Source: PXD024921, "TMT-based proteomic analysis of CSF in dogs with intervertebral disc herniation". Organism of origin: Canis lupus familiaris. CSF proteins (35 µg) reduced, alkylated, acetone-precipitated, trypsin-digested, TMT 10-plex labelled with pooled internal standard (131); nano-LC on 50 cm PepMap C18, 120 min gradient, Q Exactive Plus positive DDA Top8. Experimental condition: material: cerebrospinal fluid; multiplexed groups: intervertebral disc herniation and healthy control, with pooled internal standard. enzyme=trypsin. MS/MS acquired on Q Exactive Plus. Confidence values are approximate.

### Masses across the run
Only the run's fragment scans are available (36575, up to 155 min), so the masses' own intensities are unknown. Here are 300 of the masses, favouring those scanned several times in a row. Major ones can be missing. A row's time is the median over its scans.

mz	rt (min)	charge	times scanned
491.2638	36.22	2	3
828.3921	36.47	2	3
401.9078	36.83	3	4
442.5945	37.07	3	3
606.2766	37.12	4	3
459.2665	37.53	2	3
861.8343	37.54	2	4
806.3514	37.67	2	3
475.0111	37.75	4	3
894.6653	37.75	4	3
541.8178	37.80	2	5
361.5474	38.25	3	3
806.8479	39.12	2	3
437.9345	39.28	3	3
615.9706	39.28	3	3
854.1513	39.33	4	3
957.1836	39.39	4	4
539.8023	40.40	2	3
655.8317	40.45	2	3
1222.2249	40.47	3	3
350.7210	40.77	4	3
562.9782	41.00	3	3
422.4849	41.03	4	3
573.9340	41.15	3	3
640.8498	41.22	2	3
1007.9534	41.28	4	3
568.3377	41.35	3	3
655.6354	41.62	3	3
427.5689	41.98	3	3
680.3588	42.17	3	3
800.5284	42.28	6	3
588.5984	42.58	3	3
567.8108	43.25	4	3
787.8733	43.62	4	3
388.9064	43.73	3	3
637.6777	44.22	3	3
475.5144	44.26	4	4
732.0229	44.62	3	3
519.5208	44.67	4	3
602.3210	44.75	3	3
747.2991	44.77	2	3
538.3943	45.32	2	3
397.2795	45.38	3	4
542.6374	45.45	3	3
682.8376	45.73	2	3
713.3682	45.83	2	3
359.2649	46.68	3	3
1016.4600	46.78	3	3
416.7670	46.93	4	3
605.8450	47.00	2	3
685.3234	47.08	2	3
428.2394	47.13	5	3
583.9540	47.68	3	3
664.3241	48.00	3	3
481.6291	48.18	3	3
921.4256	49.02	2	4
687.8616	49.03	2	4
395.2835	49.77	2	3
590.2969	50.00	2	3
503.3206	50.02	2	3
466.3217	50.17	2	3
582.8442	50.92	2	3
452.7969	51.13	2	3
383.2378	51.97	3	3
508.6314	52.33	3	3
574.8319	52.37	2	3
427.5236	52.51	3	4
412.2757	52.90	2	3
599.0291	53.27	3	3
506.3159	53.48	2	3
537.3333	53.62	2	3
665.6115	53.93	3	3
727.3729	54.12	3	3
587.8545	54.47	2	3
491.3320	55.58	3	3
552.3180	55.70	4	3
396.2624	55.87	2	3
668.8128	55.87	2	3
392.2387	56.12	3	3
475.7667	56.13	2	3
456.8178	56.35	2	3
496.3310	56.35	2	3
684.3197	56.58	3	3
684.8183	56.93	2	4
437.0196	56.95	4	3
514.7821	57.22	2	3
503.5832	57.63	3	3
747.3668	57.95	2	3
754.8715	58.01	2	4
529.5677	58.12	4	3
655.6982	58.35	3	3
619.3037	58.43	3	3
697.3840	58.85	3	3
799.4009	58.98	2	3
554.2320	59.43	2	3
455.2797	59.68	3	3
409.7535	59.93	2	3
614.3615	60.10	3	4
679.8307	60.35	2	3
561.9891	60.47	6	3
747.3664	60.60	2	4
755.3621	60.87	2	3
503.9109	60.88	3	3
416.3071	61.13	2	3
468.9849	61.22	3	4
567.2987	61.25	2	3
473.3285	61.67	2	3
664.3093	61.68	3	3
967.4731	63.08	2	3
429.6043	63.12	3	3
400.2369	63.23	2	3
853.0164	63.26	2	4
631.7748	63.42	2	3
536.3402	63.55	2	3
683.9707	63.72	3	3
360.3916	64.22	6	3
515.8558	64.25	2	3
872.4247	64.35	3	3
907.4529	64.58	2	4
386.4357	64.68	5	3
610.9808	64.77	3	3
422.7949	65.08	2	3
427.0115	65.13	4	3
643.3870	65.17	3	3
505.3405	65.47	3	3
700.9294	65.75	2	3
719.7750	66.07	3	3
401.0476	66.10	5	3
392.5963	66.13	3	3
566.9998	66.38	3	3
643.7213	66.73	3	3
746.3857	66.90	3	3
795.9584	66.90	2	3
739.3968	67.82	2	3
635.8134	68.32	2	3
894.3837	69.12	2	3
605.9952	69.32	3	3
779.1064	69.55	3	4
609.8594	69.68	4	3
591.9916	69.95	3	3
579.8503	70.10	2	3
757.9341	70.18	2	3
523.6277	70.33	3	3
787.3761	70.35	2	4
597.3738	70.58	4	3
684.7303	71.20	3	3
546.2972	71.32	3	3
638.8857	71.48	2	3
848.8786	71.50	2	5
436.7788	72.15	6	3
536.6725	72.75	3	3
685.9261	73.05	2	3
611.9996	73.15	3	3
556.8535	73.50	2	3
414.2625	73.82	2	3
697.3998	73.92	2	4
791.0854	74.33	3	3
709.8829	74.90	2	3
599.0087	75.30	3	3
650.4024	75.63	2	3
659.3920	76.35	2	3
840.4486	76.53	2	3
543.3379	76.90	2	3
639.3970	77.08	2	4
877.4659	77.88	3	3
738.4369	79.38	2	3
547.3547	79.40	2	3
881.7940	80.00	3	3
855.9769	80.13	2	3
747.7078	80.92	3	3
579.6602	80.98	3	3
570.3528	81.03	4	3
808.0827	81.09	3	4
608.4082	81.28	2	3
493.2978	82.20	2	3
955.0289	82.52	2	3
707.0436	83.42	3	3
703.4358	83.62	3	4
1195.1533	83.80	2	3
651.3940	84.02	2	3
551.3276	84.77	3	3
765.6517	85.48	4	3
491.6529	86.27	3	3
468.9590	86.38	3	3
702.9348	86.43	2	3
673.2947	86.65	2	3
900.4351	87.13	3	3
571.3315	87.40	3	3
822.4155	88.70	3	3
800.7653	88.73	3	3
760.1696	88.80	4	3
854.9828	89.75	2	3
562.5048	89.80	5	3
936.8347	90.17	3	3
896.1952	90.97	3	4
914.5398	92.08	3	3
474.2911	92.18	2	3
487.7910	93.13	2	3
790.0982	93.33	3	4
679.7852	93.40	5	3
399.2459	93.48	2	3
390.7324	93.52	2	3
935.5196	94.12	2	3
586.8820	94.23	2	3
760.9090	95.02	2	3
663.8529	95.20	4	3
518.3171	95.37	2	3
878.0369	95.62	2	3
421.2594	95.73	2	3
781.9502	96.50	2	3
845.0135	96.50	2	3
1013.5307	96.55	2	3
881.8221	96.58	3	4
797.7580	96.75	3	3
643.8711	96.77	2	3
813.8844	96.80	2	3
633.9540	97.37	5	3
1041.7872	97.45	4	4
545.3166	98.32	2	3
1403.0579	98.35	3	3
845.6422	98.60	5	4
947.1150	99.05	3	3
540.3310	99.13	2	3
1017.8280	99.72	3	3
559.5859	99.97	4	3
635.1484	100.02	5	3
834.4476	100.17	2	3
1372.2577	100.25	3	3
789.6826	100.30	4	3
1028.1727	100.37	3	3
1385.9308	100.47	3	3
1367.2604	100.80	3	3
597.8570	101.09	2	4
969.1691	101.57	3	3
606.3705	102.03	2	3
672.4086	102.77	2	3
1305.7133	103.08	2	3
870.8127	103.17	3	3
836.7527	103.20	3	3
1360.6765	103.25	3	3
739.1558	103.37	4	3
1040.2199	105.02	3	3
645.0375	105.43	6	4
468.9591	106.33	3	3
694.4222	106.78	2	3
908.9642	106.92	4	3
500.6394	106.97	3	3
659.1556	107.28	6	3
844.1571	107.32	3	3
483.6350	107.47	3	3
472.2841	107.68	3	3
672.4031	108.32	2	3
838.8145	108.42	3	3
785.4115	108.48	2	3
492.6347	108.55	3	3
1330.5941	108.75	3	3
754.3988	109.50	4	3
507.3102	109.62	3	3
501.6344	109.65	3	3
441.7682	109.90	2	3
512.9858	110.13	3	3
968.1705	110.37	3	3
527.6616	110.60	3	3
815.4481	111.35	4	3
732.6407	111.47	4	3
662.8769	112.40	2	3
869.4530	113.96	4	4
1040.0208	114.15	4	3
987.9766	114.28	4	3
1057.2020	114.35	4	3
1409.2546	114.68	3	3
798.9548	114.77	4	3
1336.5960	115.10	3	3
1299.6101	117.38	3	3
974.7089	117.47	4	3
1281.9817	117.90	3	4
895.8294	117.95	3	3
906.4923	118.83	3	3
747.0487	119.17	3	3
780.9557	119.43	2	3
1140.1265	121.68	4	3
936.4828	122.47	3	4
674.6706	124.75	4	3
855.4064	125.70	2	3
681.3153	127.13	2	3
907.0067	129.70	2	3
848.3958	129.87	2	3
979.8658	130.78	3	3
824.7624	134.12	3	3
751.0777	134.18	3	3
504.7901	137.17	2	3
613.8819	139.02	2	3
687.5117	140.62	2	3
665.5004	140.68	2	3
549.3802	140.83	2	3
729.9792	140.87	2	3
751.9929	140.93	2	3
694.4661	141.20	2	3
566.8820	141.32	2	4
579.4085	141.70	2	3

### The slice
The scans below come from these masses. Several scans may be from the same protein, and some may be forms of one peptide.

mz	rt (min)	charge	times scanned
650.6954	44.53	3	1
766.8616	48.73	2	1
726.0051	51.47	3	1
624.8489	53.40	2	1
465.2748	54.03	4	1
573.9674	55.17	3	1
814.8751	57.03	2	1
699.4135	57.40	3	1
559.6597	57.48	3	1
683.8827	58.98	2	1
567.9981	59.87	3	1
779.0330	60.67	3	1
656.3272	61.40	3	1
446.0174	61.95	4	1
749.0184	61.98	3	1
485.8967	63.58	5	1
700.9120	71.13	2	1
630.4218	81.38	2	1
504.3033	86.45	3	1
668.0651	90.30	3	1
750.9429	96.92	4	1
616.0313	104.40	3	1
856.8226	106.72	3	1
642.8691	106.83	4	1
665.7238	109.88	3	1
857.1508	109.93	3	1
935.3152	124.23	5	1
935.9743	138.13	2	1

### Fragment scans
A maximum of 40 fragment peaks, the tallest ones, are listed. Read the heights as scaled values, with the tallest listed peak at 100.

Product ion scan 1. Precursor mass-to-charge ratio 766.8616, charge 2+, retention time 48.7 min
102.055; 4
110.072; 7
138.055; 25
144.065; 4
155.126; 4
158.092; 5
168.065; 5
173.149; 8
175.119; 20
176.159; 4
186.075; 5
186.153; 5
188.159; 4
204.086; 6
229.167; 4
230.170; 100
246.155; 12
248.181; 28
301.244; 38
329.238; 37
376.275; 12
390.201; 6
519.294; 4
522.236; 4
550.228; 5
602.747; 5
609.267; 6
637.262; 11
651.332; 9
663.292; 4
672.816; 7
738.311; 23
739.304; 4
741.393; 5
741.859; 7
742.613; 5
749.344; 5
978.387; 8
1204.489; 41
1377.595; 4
What it could be:
1. [+229.1629]-VPEGEEAC[+57.0215]GEAR, confident, 99%
From: Vasorin (VASN, A0A8C0RCN8)
Fragment ions: 175.12 (y(1)), 246.16 (y(2)), 663.29 (y(6)), 978.39 (y(9)), 1204.49 (y(11)), 602.75 (y(11)++), 329.24 (b(1)), 741.39 (b(5)), 158.09 (y(1)-NH3), 301.24 (a(1)), 102.06 (immonium E), 230.17 (whole tag)

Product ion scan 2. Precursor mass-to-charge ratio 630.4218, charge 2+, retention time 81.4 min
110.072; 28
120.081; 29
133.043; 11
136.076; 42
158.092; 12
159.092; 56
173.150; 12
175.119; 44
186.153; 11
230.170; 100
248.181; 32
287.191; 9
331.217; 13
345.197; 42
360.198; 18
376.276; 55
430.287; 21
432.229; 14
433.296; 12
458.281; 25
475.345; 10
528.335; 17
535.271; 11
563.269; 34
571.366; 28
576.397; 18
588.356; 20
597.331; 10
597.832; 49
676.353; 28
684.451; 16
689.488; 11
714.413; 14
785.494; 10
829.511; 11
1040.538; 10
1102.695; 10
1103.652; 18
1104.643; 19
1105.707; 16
What it could be:
1. [+229.1629]-DLLLTVK[+229.1629], confident, 99%
From: Fibulin-1 (FBLN1, A0A8C0S2L7)
Fragment ions: 376.28 (y(1)), 475.35 (y(2)), 576.40 (y(3)), 345.20 (b(1)), 458.28 (b(2)), 571.37 (b(3)), 684.45 (b(4)), 785.49 (b(5)), 430.29 (a(2)), 230.17 (whole tag)

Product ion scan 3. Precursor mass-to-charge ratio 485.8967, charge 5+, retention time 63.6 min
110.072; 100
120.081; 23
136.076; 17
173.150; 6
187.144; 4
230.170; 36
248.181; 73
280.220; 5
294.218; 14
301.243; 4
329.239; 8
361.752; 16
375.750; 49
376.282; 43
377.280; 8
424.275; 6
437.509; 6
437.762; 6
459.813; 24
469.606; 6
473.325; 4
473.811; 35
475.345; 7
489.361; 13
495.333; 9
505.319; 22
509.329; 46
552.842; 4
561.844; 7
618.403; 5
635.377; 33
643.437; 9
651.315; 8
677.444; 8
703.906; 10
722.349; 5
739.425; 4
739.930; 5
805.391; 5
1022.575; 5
What it could be: not identified

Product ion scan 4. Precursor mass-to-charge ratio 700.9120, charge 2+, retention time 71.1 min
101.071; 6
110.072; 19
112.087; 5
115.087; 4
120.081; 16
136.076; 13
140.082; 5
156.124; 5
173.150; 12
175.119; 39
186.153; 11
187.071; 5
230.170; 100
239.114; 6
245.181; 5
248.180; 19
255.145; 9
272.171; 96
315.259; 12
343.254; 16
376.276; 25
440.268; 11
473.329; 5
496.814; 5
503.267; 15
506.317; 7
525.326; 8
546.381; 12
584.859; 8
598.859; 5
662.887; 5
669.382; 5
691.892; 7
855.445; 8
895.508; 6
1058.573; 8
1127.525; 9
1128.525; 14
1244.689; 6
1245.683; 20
What it could be:
1. [+229.1629]-YLYAVGEK[+229.1629], unlikely, 30%
2. [+229.1629]-LYYAVGEK[+229.1629], unlikely, 10%
3. something else, possible, 60%
The order of two neighbouring residues is in doubt.
From: Intracisternal A particle-promoted polypeptide (IPP, A0A8C0NN67), if the peptide is right
Fragment ions, assuming the first: 376.28 (y(1)), 895.51 (y(6)), 506.32 (b(2)), 669.38 (b(3)), 136.08 (immonium Y), 230.17 (whole tag)

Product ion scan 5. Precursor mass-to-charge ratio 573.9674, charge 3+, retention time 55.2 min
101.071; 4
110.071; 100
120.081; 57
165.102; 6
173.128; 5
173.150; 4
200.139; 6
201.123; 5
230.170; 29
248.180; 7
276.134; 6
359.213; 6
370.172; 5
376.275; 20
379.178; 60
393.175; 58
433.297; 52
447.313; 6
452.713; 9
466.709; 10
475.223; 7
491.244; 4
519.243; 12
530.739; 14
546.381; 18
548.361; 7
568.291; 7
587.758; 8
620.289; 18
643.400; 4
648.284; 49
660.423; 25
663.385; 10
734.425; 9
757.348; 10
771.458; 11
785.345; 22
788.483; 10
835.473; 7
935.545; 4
What it could be:
1. [+229.1629]-EC[+57.0215]EHFQNLGK[+229.1629], confident, 99%
From: Afamin (AFM, A0A8I3NCZ8)
Fragment ions: 376.28 (y(1)), 433.30 (y(2)), 546.38 (y(3)), 660.42 (y(4)), 788.48 (y(5)), 935.55 (y(6)), 359.21 (b(1)), 519.24 (b(2)), 648.28 (b(3)), 785.35 (b(4)), 393.18 (b(4)++), 466.71 (b(5)++), 530.74 (b(6)++), 587.76 (b(7)++), 643.40 (y(4)-NH3), 771.46 (y(5)-NH3), 491.24 (a(2)), 620.29 (a(3)), 757.35 (a(4)), 568.29 (precursor-NH3+++), 276.13 (internal FQ), 101.07 (immonium Q), 110.07 (immonium H), 120.08 (immonium F), 230.17 (whole tag)

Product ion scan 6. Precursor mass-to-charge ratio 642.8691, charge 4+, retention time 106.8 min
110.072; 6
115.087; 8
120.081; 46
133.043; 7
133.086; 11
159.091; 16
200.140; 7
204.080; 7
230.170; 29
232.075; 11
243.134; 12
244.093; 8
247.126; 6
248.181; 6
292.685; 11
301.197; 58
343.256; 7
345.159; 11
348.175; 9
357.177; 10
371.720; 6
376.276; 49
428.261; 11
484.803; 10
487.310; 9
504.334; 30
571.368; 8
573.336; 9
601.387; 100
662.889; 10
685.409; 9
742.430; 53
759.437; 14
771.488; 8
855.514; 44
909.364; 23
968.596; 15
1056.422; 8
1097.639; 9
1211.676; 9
What it could be:
1. [+229.1629]-LANDVLLENIC[+57.0215]ALEGLPQK[+229.1629], confident, 99%
From: Afamin (AFM, A0A8I3NCZ8)
Fragment ions: 376.28 (y(1)), 504.33 (y(2)), 601.39 (y(3)), 301.20 (y(3)++), 771.49 (y(5)), 343.26 (b(1)), 742.43 (b(5)), 855.51 (b(6)), 968.60 (b(7)), 1097.64 (b(8)), 1211.68 (b(9)), 487.31 (y(2)-NH3), 292.69 (y(3)-NH3++), 204.08 (internal C[+57.0215]A-CO), 232.08 (internal C[+57.0215]A), 243.13 (internal LE), 244.09 (internal EN), 345.16 (internal IC[+57.0215]A), 357.18 (internal LEN), 133.04 (immonium C(cam)), 230.17 (whole tag)

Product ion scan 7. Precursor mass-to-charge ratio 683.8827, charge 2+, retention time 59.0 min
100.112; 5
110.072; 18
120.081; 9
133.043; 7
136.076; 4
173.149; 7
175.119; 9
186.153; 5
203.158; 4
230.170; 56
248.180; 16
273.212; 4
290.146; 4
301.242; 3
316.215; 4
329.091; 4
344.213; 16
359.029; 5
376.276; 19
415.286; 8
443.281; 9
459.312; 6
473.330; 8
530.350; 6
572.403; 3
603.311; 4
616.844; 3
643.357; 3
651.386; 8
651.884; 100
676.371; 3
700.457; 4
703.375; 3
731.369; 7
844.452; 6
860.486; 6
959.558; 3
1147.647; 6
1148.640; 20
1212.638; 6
What it could be:
1. [+229.1629]-NVC[+57.0215]GALM[+15.9949]K[+229.1629], confident, 99%
From: Afamin (AFM, A0A8I3NCZ8)
Fragment ions: 376.28 (y(1)), 344.21 (b(1)), 443.28 (b(2)), 603.31 (b(3)), 731.37 (b(5)), 844.45 (b(6)), 459.31 (y(2)-CH4SO), 700.46 (y(5)-CH4SO), 860.49 (y(6)-CH4SO), 959.56 (y(7)-CH4SO), 316.22 (a(1)), 415.29 (a(2)), 703.38 (a(5)), 651.88 (precursor-CH4SO++), 133.04 (immonium C(cam)), 230.17 (whole tag)

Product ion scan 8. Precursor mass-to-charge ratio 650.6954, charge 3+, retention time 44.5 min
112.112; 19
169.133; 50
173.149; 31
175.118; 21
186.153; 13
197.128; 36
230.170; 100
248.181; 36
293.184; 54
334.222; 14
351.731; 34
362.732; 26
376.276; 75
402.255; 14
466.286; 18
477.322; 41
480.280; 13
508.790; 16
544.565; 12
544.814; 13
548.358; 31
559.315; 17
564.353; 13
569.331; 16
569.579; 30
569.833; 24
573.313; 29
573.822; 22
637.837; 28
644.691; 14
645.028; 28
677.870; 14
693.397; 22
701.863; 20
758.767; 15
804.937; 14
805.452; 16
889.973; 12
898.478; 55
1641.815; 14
What it could be:
1. [+229.1629]-K[+229.1629]DEGAGEEQATK[+229.1629], confident, 99%
From: Neurofilament light polypeptide (NEFL, A0A8C0TAX3)
Fragment ions: 376.28 (y(1)), 477.32 (y(2)), 548.36 (y(3)), 805.45 (y(5)), 351.73 (b(2)++), 480.28 (b(5)++), 508.79 (b(6)++), 573.31 (b(7)++), 637.84 (b(8)++), 701.86 (b(9)++), 644.69 (precursor-H2O+++), 230.17 (whole tag), 645.03 (precursor-H2O+++ iso1)

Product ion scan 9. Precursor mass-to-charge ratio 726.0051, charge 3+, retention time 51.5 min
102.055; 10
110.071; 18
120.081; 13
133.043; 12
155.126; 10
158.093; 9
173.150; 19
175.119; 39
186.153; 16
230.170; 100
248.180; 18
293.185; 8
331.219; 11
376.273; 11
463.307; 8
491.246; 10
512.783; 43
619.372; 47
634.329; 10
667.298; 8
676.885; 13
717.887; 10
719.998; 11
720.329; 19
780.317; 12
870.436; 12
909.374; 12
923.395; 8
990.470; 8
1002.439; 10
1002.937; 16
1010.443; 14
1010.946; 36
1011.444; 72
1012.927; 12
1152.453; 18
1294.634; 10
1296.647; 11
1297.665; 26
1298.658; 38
What it could be:
1. [+229.1629]-TC[+57.0215]C[+57.0215]EEQDK[+229.1629]ANC[+57.0215]FR, confident, 99%
From: Afamin (AFM, A0A8I3NCZ8)
Fragment ions: 175.12 (y(1)), 667.30 (y(5)), 512.78 (y(6)++), 634.33 (y(8)++), 923.40 (y(12)++), 331.22 (b(1)), 491.25 (b(2)), 780.32 (b(4)), 909.37 (b(5)), 1152.45 (b(7)), 158.09 (y(1)-NH3), 720.00 (precursor-H2O+++), 720.33 (precursor-NH3+++), 102.06 (immonium E), 120.08 (immonium F), 133.04 (immonium C(cam)), 230.17 (whole tag)

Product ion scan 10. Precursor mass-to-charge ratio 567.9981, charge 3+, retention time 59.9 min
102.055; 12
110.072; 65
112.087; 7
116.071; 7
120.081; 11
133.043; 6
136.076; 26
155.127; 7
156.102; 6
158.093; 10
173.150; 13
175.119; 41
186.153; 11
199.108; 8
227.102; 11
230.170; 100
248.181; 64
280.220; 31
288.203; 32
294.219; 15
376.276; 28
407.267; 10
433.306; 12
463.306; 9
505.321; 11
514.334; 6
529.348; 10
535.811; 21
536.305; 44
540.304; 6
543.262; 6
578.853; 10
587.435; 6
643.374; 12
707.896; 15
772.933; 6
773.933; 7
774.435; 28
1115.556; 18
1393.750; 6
What it could be:
1. [+229.1629]-K[+229.1629]PELTEEELR, confident, 99%
From: Afamin (AFM, A0A8I3NCZ8)
Fragment ions: 175.12 (y(1)), 288.20 (y(2)), 1115.56 (y(9)), 587.44 (b(1)), 294.22 (b(1)++), 407.27 (b(3)++), 514.33 (b(5)++), 578.85 (b(6)++), 643.37 (b(7)++), 707.90 (b(8)++), 158.09 (y(1)-NH3), 505.32 (b(5)-H2O++), 102.06 (immonium E), 112.09 (immonium R-NH3), 230.17 (whole tag)

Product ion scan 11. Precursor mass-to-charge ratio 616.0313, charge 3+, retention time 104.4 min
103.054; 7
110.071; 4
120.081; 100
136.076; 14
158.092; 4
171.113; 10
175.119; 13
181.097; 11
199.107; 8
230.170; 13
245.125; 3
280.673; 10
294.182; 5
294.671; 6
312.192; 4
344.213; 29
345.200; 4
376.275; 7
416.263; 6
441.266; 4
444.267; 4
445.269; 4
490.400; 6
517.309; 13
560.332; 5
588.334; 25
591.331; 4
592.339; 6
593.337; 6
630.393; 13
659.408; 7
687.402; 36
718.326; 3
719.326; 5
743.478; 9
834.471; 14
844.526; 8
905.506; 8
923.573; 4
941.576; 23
What it could be:
1. [+229.1629]-NPFVFAPTLLTVAAR, confident, 99%
From: Afamin (AFM, A0A8I3NCZ8)
Fragment ions: 175.12 (y(1)), 416.26 (y(4)), 517.31 (y(5)), 630.39 (y(6)), 743.48 (y(7)), 844.53 (y(8)), 941.58 (y(9)), 344.21 (b(1)), 441.27 (b(2)), 588.33 (b(3)), 687.40 (b(4)), 834.47 (b(5)), 905.51 (b(6)), 158.09 (y(1)-NH3), 923.57 (y(9)-H2O), 659.41 (a(4)), 171.11 (internal VA), 181.10 (internal PT-H2O), 199.11 (internal PT), 294.18 (internal PTL-H2O), 312.19 (internal PTL), 120.08 (immonium F), 230.17 (whole tag)

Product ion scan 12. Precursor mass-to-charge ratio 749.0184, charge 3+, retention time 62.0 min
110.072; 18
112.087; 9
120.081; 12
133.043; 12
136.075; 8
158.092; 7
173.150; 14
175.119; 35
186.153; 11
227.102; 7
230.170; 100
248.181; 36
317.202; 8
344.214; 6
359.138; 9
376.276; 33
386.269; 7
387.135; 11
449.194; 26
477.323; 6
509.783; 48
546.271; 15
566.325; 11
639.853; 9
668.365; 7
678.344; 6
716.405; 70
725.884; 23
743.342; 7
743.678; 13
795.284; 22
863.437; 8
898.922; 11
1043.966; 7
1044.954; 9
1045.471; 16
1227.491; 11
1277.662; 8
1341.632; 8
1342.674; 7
What it could be:
1. [+229.1629]-NSDK[+229.1629]DIFGDAC[+57.0215]DNC[+57.0215]R, confident, 99%
From: Thrombospondin-4 (THBS4, A0A8C0Q5B9)
Fragment ions: 175.12 (y(1)), 449.19 (y(3)), 795.28 (y(6)), 1227.49 (y(10)), 344.21 (b(1)), 546.27 (b(3)), 509.78 (b(5)++), 566.33 (b(6)++), 639.85 (b(7)++), 668.37 (b(8)++), 725.88 (b(9)++), 898.92 (b(12)++), 158.09 (y(1)-NH3), 743.34 (precursor-NH3+++), 112.09 (immonium R-NH3), 120.08 (immonium F), 133.04 (immonium C(cam)), 230.17 (whole tag), 743.68 (precursor-NH3+++ iso1)

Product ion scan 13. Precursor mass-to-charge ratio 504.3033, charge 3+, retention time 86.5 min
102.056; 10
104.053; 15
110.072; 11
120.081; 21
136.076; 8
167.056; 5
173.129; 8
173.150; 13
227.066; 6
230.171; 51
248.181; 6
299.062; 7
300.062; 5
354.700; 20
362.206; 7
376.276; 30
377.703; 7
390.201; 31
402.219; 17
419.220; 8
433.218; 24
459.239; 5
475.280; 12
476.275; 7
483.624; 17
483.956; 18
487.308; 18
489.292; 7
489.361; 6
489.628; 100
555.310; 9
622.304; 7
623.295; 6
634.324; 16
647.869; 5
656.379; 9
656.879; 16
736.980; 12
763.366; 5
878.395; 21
What it could be: no reliable match

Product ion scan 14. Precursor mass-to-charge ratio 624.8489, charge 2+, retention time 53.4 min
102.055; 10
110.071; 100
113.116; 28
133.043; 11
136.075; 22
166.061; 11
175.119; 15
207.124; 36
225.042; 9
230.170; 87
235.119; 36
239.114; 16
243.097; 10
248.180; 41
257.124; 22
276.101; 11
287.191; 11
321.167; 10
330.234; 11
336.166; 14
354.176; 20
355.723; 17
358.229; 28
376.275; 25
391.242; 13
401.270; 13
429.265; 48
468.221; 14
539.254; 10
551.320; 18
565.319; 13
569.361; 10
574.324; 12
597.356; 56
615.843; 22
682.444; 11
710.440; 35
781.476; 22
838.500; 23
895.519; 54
What it could be:
1. [+229.1629]-GAAPALAGGPHT, confident, 99%
From: Coagulation factor X (F10, A0A8C0S477)
Fragment ions: 257.12 (y(2)), 354.18 (y(3)), 468.22 (y(5)), 539.25 (y(6)), 287.19 (b(1)), 358.23 (b(2)), 429.27 (b(3)), 597.36 (b(5)), 710.44 (b(6)), 781.48 (b(7)), 838.50 (b(8)), 895.52 (b(9)), 565.32 (b(11)++), 102.06 (y(1)-H2O), 239.11 (y(2)-H2O), 336.17 (y(3)-H2O), 330.23 (a(2)), 401.27 (a(3)), 569.36 (a(5)), 682.44 (a(6)), 615.84 (precursor-H2O++), 207.12 (internal PH-CO), 235.12 (internal PH), 110.07 (immonium H), 230.17 (whole tag)

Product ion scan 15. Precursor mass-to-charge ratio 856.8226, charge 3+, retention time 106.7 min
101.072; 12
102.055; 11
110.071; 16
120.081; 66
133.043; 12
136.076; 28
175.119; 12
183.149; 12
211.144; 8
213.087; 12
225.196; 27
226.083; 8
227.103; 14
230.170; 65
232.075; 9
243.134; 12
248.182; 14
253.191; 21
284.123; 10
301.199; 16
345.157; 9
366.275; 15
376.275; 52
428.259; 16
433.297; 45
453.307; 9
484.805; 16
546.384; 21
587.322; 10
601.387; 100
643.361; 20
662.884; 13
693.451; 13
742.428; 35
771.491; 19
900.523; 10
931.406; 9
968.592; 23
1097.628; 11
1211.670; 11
The same neutral mass as scan 6, in a different charge state and at about the same time. Shared peaks include scan 6's b(5), b(7), b(8), b(9), y(1), y(3), y(3)++ and y(5).
What it could be:
1. [+229.1629]-LANDVLLENIC[+57.0215]ALEGLPQK[+229.1629], confident, 99%
From: Afamin (AFM, A0A8I3NCZ8)
Fragment ions: 376.28 (y(1)), 601.39 (y(3)), 301.20 (y(3)++), 771.49 (y(5)), 900.52 (y(6)), 643.36 (b(4)), 742.43 (b(5)), 968.59 (b(7)), 1097.63 (b(8)), 1211.67 (b(9)), 345.16 (internal IC[+57.0215]A), 101.07 (immonium Q), 102.06 (immonium E), 133.04 (immonium C(cam)), 230.17 (whole tag)

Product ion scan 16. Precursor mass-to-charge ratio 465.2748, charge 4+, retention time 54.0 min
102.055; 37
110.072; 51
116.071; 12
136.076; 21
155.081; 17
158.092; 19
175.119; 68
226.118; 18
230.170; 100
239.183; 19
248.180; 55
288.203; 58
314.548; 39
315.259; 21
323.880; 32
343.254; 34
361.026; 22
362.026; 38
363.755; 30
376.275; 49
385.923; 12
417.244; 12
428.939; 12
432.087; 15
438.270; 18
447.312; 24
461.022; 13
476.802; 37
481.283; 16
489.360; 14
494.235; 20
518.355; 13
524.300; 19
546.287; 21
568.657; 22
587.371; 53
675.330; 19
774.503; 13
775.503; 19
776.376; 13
What it could be:
1. [+229.1629]-RK[+229.1629]PELTEEELR, confident, 99%
From: Afamin (AFM, A0A8I3NCZ8)
Fragment ions: 175.12 (y(1)), 288.20 (y(2)), 417.24 (y(3)), 546.29 (y(4)), 675.33 (y(5)), 776.38 (y(6)), 323.88 (b(4)+++), 438.27 (b(7)+++), 481.28 (b(8)+++), 524.30 (b(9)+++), 158.09 (y(1)-NH3), 363.76 (b(2)-NH3++), 476.80 (b(4)-NH3++), 461.02 (precursor-NH3++++), 102.06 (immonium E), 230.17 (whole tag)

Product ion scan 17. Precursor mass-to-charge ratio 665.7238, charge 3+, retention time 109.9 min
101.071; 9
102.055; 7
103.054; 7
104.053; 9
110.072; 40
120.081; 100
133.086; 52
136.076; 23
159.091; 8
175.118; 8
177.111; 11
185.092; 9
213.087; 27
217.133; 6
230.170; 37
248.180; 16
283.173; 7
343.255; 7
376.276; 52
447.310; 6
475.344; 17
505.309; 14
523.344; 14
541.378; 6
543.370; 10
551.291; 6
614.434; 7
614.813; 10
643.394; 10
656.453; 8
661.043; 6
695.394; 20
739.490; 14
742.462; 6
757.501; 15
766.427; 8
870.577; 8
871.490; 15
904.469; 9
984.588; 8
What it could be:
1. [+229.1629]-LLSITLPDFAGDFK[+229.1629], confident, 99%
From: Lipopolysaccharide-binding protein (LBP, A0A8C0T6S1)
Fragment ions: 376.28 (y(1)), 523.34 (y(2)), 695.39 (y(4)), 766.43 (y(5)), 343.26 (b(1)), 543.37 (b(3)), 656.45 (b(4)), 757.50 (b(5)), 870.58 (b(6)), 739.49 (b(5)-H2O), 120.08 (immonium F), 230.17 (whole tag)

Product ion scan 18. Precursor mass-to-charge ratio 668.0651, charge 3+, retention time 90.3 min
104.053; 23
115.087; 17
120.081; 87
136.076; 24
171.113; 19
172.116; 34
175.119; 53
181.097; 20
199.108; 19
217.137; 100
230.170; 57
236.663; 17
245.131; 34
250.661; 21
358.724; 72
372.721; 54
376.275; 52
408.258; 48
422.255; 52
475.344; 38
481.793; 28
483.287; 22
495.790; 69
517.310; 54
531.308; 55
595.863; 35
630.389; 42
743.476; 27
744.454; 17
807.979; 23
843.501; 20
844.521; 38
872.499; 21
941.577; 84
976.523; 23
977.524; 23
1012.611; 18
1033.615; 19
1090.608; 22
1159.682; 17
Against scan 11, the neutral mass is about 156.10 Da heavier. The peaks in common include that scan's y(1), y(5), y(6), y(7), y(8) and y(9). Moved by the same mass: that scan's b(4) to 843.50 (b(5) here).
What it could be:
1. [+229.1629]-RNPFVFAPTLLTVAAR, confident, 99%
From: Afamin (AFM, A0A8I3NCZ8)
Fragment ions: 175.12 (y(1)), 517.31 (y(5)), 630.39 (y(6)), 743.48 (y(7)), 844.52 (y(8)), 941.58 (y(9)), 1012.61 (y(10)), 1159.68 (y(11)), 250.66 (b(2)++), 372.72 (b(4)++), 843.50 (b(5)), 422.26 (b(5)++), 495.79 (b(6)++), 531.31 (b(7)++), 483.29 (b(2)-NH3), 171.11 (internal VA), 181.10 (internal PT-H2O), 199.11 (internal PT), 120.08 (immonium F), 230.17 (whole tag)

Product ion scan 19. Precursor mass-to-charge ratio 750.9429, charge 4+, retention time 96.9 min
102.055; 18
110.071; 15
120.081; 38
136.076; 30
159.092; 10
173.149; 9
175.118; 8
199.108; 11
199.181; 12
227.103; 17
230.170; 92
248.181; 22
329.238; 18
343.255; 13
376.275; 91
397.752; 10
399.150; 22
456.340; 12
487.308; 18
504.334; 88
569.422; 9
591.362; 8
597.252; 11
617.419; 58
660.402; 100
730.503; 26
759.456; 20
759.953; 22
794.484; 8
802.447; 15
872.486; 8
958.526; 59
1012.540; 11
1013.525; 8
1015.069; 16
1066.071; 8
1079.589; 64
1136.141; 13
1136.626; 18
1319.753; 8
What it could be:
1. [+229.1629]-VYVEELK[+229.1629]PTPEGDLEILLQK[+229.1629], confident, 99%
From: Beta-lactoglobulin (LGB, P02754, Bos taurus), a common contaminant
Fragment ions: 376.28 (y(1)), 504.33 (y(2)), 617.42 (y(3)), 730.50 (y(4)), 329.24 (b(1)), 660.40 (b(7)++), 759.46 (b(9)++), 958.53 (b(13)++), 1015.07 (b(14)++), 1079.59 (b(15)++), 1136.14 (b(16)++), 487.31 (y(2)-NH3), 199.11 (internal PT), 227.10 (internal PE), 399.15 (internal PEGD), 597.25 (internal PTPEGD), 102.06 (immonium E), 136.08 (immonium Y), 230.17 (whole tag), 759.95 (b(9)++ iso1)

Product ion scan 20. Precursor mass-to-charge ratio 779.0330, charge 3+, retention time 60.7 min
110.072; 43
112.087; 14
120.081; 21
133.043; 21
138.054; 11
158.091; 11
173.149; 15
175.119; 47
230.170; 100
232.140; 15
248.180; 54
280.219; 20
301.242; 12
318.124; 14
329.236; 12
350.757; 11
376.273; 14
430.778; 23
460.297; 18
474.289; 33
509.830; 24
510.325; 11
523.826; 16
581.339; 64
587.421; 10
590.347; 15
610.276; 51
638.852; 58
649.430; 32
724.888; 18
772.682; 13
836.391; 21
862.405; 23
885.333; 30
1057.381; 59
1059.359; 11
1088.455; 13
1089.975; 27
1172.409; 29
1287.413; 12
What it could be:
1. [+229.1629]-K[+229.1629]LC[+57.0215]SVDN[+0.9840]GDC[+57.0215]DQFC[+57.0215]R via the M+2 peak, probable, 90%
From: Coagulation factor X (F10, A0A8C0S477)
Fragment ions: 175.12 (y(1)), 610.28 (y(4)), 885.33 (y(6)), 1057.38 (y(8)), 1172.41 (y(9)), 587.42 (b(1)), 350.76 (b(2)++), 430.78 (b(3)++), 474.29 (b(4)++), 523.83 (b(5)++), 581.34 (b(6)++), 638.85 (b(7)++), 862.41 (b(11)++), 158.09 (y(1)-NH3), 318.12 (y(2)-NH3), 772.68 (precursor-NH3+++), 112.09 (immonium R-NH3), 120.08 (immonium F), 133.04 (immonium C(cam)), 230.17 (whole tag)

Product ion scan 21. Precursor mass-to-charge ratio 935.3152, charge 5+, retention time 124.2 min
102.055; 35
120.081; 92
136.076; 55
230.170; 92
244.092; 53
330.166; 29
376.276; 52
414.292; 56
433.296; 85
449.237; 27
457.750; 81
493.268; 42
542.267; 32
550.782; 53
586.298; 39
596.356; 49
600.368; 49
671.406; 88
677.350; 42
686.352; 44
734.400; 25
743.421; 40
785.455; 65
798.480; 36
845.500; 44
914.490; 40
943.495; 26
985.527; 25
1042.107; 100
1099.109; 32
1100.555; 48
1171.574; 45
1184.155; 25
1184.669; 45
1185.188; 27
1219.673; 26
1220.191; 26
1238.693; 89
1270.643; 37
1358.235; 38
What it could be: unassigned

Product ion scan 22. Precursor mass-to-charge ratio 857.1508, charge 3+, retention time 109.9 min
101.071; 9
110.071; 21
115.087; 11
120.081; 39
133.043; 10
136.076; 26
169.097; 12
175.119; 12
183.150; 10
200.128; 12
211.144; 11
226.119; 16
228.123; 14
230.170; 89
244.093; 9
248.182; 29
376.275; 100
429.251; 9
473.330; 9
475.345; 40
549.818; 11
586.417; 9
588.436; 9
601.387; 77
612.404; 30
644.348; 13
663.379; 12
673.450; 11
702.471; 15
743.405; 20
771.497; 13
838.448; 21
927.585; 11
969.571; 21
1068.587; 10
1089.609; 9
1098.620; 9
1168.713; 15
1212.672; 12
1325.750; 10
Relative to scan 6, the neutral mass is about 0.98 Da heavier. Recurring here: that scan's y(1), y(3) and y(5). Moved by the same mass: that scan's b(5) to 743.41, b(7) to 969.57, b(8) to 1098.62, b(9) to 1212.67.
What it could be:
1. [+229.1629]-LAN[+0.9840]DVLLENIC[+57.0215]ALEGLPQK[+229.1629], probable, 95%
From: Afamin (AFM, A0A8I3NCZ8)
Fragment ions: 376.28 (y(1)), 601.39 (y(3)), 771.50 (y(5)), 644.35 (b(4)), 743.41 (b(5)), 969.57 (b(7)), 1098.62 (b(8)), 1212.67 (b(9)), 1325.75 (b(10)), 101.07 (immonium Q), 133.04 (immonium C(cam)), 230.17 (whole tag)

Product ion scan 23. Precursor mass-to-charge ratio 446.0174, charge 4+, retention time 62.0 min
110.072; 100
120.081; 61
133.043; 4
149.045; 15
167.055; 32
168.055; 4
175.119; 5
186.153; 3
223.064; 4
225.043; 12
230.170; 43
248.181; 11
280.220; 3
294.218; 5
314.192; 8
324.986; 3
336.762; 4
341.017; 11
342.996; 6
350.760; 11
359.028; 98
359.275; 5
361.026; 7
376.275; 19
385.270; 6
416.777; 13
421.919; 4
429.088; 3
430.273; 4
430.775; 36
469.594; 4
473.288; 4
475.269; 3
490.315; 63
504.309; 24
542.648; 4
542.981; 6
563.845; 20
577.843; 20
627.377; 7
What it could be:
1. [+229.1629]-K[+229.1629]LC[+57.0215]FFHNK[+229.1629], confident, 99%
From: Afamin (AFM, A0A8I3NCZ8)
Fragment ions: 376.28 (y(1)), 490.32 (y(2)), 627.38 (y(3)), 314.19 (y(3)++), 294.22 (b(1)++), 350.76 (b(2)++), 430.78 (b(3)++), 504.31 (b(4)++), 577.84 (b(5)++), 473.29 (y(2)-NH3), 110.07 (immonium H), 120.08 (immonium F), 133.04 (immonium C(cam)), 230.17 (whole tag)

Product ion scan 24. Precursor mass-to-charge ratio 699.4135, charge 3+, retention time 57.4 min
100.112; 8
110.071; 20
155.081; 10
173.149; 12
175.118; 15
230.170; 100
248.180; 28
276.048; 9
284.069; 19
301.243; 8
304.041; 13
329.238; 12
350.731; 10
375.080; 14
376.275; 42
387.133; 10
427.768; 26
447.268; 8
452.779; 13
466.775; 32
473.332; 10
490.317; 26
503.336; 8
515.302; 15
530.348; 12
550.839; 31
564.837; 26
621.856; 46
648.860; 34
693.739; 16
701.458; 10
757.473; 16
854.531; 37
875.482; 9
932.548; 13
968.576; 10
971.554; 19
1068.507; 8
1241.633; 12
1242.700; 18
What it could be:
1. [+229.1629]-ESK[+229.1629]EPVNPGPLNK[+229.1629], confident, 99%
From: Ig-like domain-containing protein (A0A8C0M3T0)
Fragment ions: 376.28 (y(1)), 490.32 (y(2)), 350.73 (y(4)++), 757.47 (y(5)), 854.53 (y(6)), 427.77 (y(6)++), 968.58 (y(7)), 932.55 (b(4)), 466.78 (b(4)++), 515.30 (b(5)++), 564.84 (b(6)++), 1242.70 (b(7)), 621.86 (b(7)++), 693.74 (precursor-NH3+++), 155.08 (internal PG), 230.17 (whole tag)

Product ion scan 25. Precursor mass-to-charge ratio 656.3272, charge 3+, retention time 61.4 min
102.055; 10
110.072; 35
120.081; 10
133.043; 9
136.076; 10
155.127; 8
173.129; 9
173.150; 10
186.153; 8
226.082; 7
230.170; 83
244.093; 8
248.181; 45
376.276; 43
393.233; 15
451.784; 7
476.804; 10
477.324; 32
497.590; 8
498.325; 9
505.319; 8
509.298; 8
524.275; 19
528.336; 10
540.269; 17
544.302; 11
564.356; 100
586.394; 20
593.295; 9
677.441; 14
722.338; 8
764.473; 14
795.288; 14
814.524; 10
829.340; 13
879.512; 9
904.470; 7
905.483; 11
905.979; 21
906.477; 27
What it could be: unknown

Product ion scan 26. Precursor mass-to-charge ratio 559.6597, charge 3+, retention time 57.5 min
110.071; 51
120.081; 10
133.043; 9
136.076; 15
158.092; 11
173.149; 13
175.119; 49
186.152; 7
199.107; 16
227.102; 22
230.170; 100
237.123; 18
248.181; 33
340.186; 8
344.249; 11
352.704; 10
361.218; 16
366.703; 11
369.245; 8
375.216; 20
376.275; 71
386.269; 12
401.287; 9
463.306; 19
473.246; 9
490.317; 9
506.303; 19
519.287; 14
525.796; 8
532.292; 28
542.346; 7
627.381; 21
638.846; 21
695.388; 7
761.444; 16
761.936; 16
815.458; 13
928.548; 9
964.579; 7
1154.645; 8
What it could be:
1. [+229.1629]-RHPELSTPELLR, confident, 99%
From: Afamin (AFM, A0A8I3NCZ8)
Fragment ions: 175.12 (y(1)), 401.29 (y(3)), 627.38 (y(5)), 815.46 (y(7)), 928.55 (y(8)), 1154.65 (y(10)), 386.27 (b(1)), 375.22 (b(4)++), 525.80 (b(7)++), 638.85 (b(9)++), 695.39 (b(10)++), 158.09 (y(1)-NH3), 506.30 (b(2)-NH3), 366.70 (b(4)-NH3++), 340.19 (internal PEL), 110.07 (immonium H), 230.17 (whole tag)

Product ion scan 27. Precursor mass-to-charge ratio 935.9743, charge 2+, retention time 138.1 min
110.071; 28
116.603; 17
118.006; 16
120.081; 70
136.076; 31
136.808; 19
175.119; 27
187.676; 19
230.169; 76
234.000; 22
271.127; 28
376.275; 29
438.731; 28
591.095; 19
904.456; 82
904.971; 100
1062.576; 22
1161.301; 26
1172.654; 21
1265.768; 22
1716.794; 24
What it could be: unassigned

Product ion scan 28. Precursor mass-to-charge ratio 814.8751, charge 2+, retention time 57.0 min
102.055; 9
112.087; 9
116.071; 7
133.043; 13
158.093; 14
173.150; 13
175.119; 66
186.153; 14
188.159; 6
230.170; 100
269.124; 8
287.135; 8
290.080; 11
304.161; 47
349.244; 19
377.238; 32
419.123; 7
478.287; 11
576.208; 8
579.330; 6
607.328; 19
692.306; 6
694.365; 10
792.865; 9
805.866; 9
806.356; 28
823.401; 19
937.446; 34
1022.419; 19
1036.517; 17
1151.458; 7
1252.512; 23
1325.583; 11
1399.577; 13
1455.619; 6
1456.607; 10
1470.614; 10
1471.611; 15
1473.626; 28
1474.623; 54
What it could be:
1. [+229.1629]-FTESENVC[+57.0215]EER, confident, 99%
From: Afamin (AFM, A0A8I3NCZ8)
Fragment ions: 175.12 (y(1)), 304.16 (y(2)), 692.31 (y(5)), 806.36 (y(6)), 1022.42 (y(8)), 1151.46 (y(9)), 1252.51 (y(10)), 377.24 (b(1)), 478.29 (b(2)), 607.33 (b(3)), 694.37 (b(4)), 823.40 (b(5)), 937.45 (b(6)), 1036.52 (b(7)), 1325.58 (b(9)), 158.09 (y(1)-NH3), 287.14 (y(2)-NH3), 576.21 (y(4)-NH3), 349.24 (a(1)), 579.33 (a(3)), 805.87 (precursor-H2O++), 290.08 (internal C[+57.0215]E), 419.12 (internal C[+57.0215]EE), 102.06 (immonium E), 112.09 (immonium R-NH3), 133.04 (immonium C(cam)), 230.17 (whole tag)

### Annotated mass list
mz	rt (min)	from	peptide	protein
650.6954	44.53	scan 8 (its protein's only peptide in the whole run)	[+229.1629]-K[+229.1629]DEGAGEEQATK[+229.1629]	NEFL (rests on one peptide)
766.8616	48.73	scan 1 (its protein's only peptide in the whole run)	[+229.1629]-VPEGEEAC[+57.0215]GEAR	VASN (rests on one peptide)
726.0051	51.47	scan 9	[+229.1629]-TC[+57.0215]C[+57.0215]EEQDK[+229.1629]ANC[+57.0215]FR	AFM
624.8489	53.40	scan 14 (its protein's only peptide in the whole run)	[+229.1629]-GAAPALAGGPHT	F10 (rests on one peptide)
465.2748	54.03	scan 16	[+229.1629]-RK[+229.1629]PELTEEELR	AFM
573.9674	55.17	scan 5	[+229.1629]-EC[+57.0215]EHFQNLGK[+229.1629]	AFM
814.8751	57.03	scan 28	[+229.1629]-FTESENVC[+57.0215]EER	AFM
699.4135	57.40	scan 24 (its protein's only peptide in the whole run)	[+229.1629]-ESK[+229.1629]EPVNPGPLNK[+229.1629]	Ig-like domain-containing protein (A0A8C0M3T0) (rests on one peptide)
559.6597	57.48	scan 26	[+229.1629]-RHPELSTPELLR	AFM
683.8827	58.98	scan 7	[+229.1629]-NVC[+57.0215]GALM[+15.9949]K[+229.1629]	AFM
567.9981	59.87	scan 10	[+229.1629]-K[+229.1629]PELTEEELR	AFM
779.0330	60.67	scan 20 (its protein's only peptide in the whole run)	[+229.1629]-K[+229.1629]LC[+57.0215]SVDN[+0.9840]GDC[+57.0215]DQFC[+57.0215]R via the M+2 peak	F10 (rests on one peptide)
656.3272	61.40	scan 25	unassigned	-
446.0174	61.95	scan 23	[+229.1629]-K[+229.1629]LC[+57.0215]FFHNK[+229.1629]	AFM
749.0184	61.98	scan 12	[+229.1629]-NSDK[+229.1629]DIFGDAC[+57.0215]DNC[+57.0215]R	THBS4
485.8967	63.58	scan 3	unassigned	-
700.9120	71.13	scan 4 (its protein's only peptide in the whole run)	[+229.1629]-YLYAVGEK[+229.1629] (only a guess)	IPP, if the peptide is right (rests on one peptide)
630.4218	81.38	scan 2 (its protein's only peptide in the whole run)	[+229.1629]-DLLLTVK[+229.1629]	FBLN1 (rests on one peptide)
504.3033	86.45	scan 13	unassigned	-
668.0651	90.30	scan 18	[+229.1629]-RNPFVFAPTLLTVAAR	AFM
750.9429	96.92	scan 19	[+229.1629]-VYVEELK[+229.1629]PTPEGDLEILLQK[+229.1629]	LGB of Bos taurus, a contaminant
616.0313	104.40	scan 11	[+229.1629]-NPFVFAPTLLTVAAR	AFM
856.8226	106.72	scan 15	[+229.1629]-LANDVLLENIC[+57.0215]ALEGLPQK[+229.1629]	AFM
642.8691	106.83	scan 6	[+229.1629]-LANDVLLENIC[+57.0215]ALEGLPQK[+229.1629]	AFM
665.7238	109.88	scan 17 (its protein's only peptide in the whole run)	[+229.1629]-LLSITLPDFAGDFK[+229.1629]	LBP (rests on one peptide)
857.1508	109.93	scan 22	[+229.1629]-LAN[+0.9840]DVLLENIC[+57.0215]ALEGLPQK[+229.1629]	AFM
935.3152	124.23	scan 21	unassigned	-
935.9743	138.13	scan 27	unassigned	-

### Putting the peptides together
- Scans 5, 6, 7, 9, 10, 11, 15, 16, 18, 22, 23, 26 and 28: 11 peptides of Afamin (AFM, A0A8I3NCZ8). These scans cover residues 89-107, 122-129, 169-184, 191-203, 222-229, 333-343, 361-372, 415-424 and 557-567 of its 604 residues.
- Scans 14 and 20: 2 peptides of Coagulation factor X (F10, A0A8C0S477). These scans cover residues 134-148 and 482-493 of its 493 residues.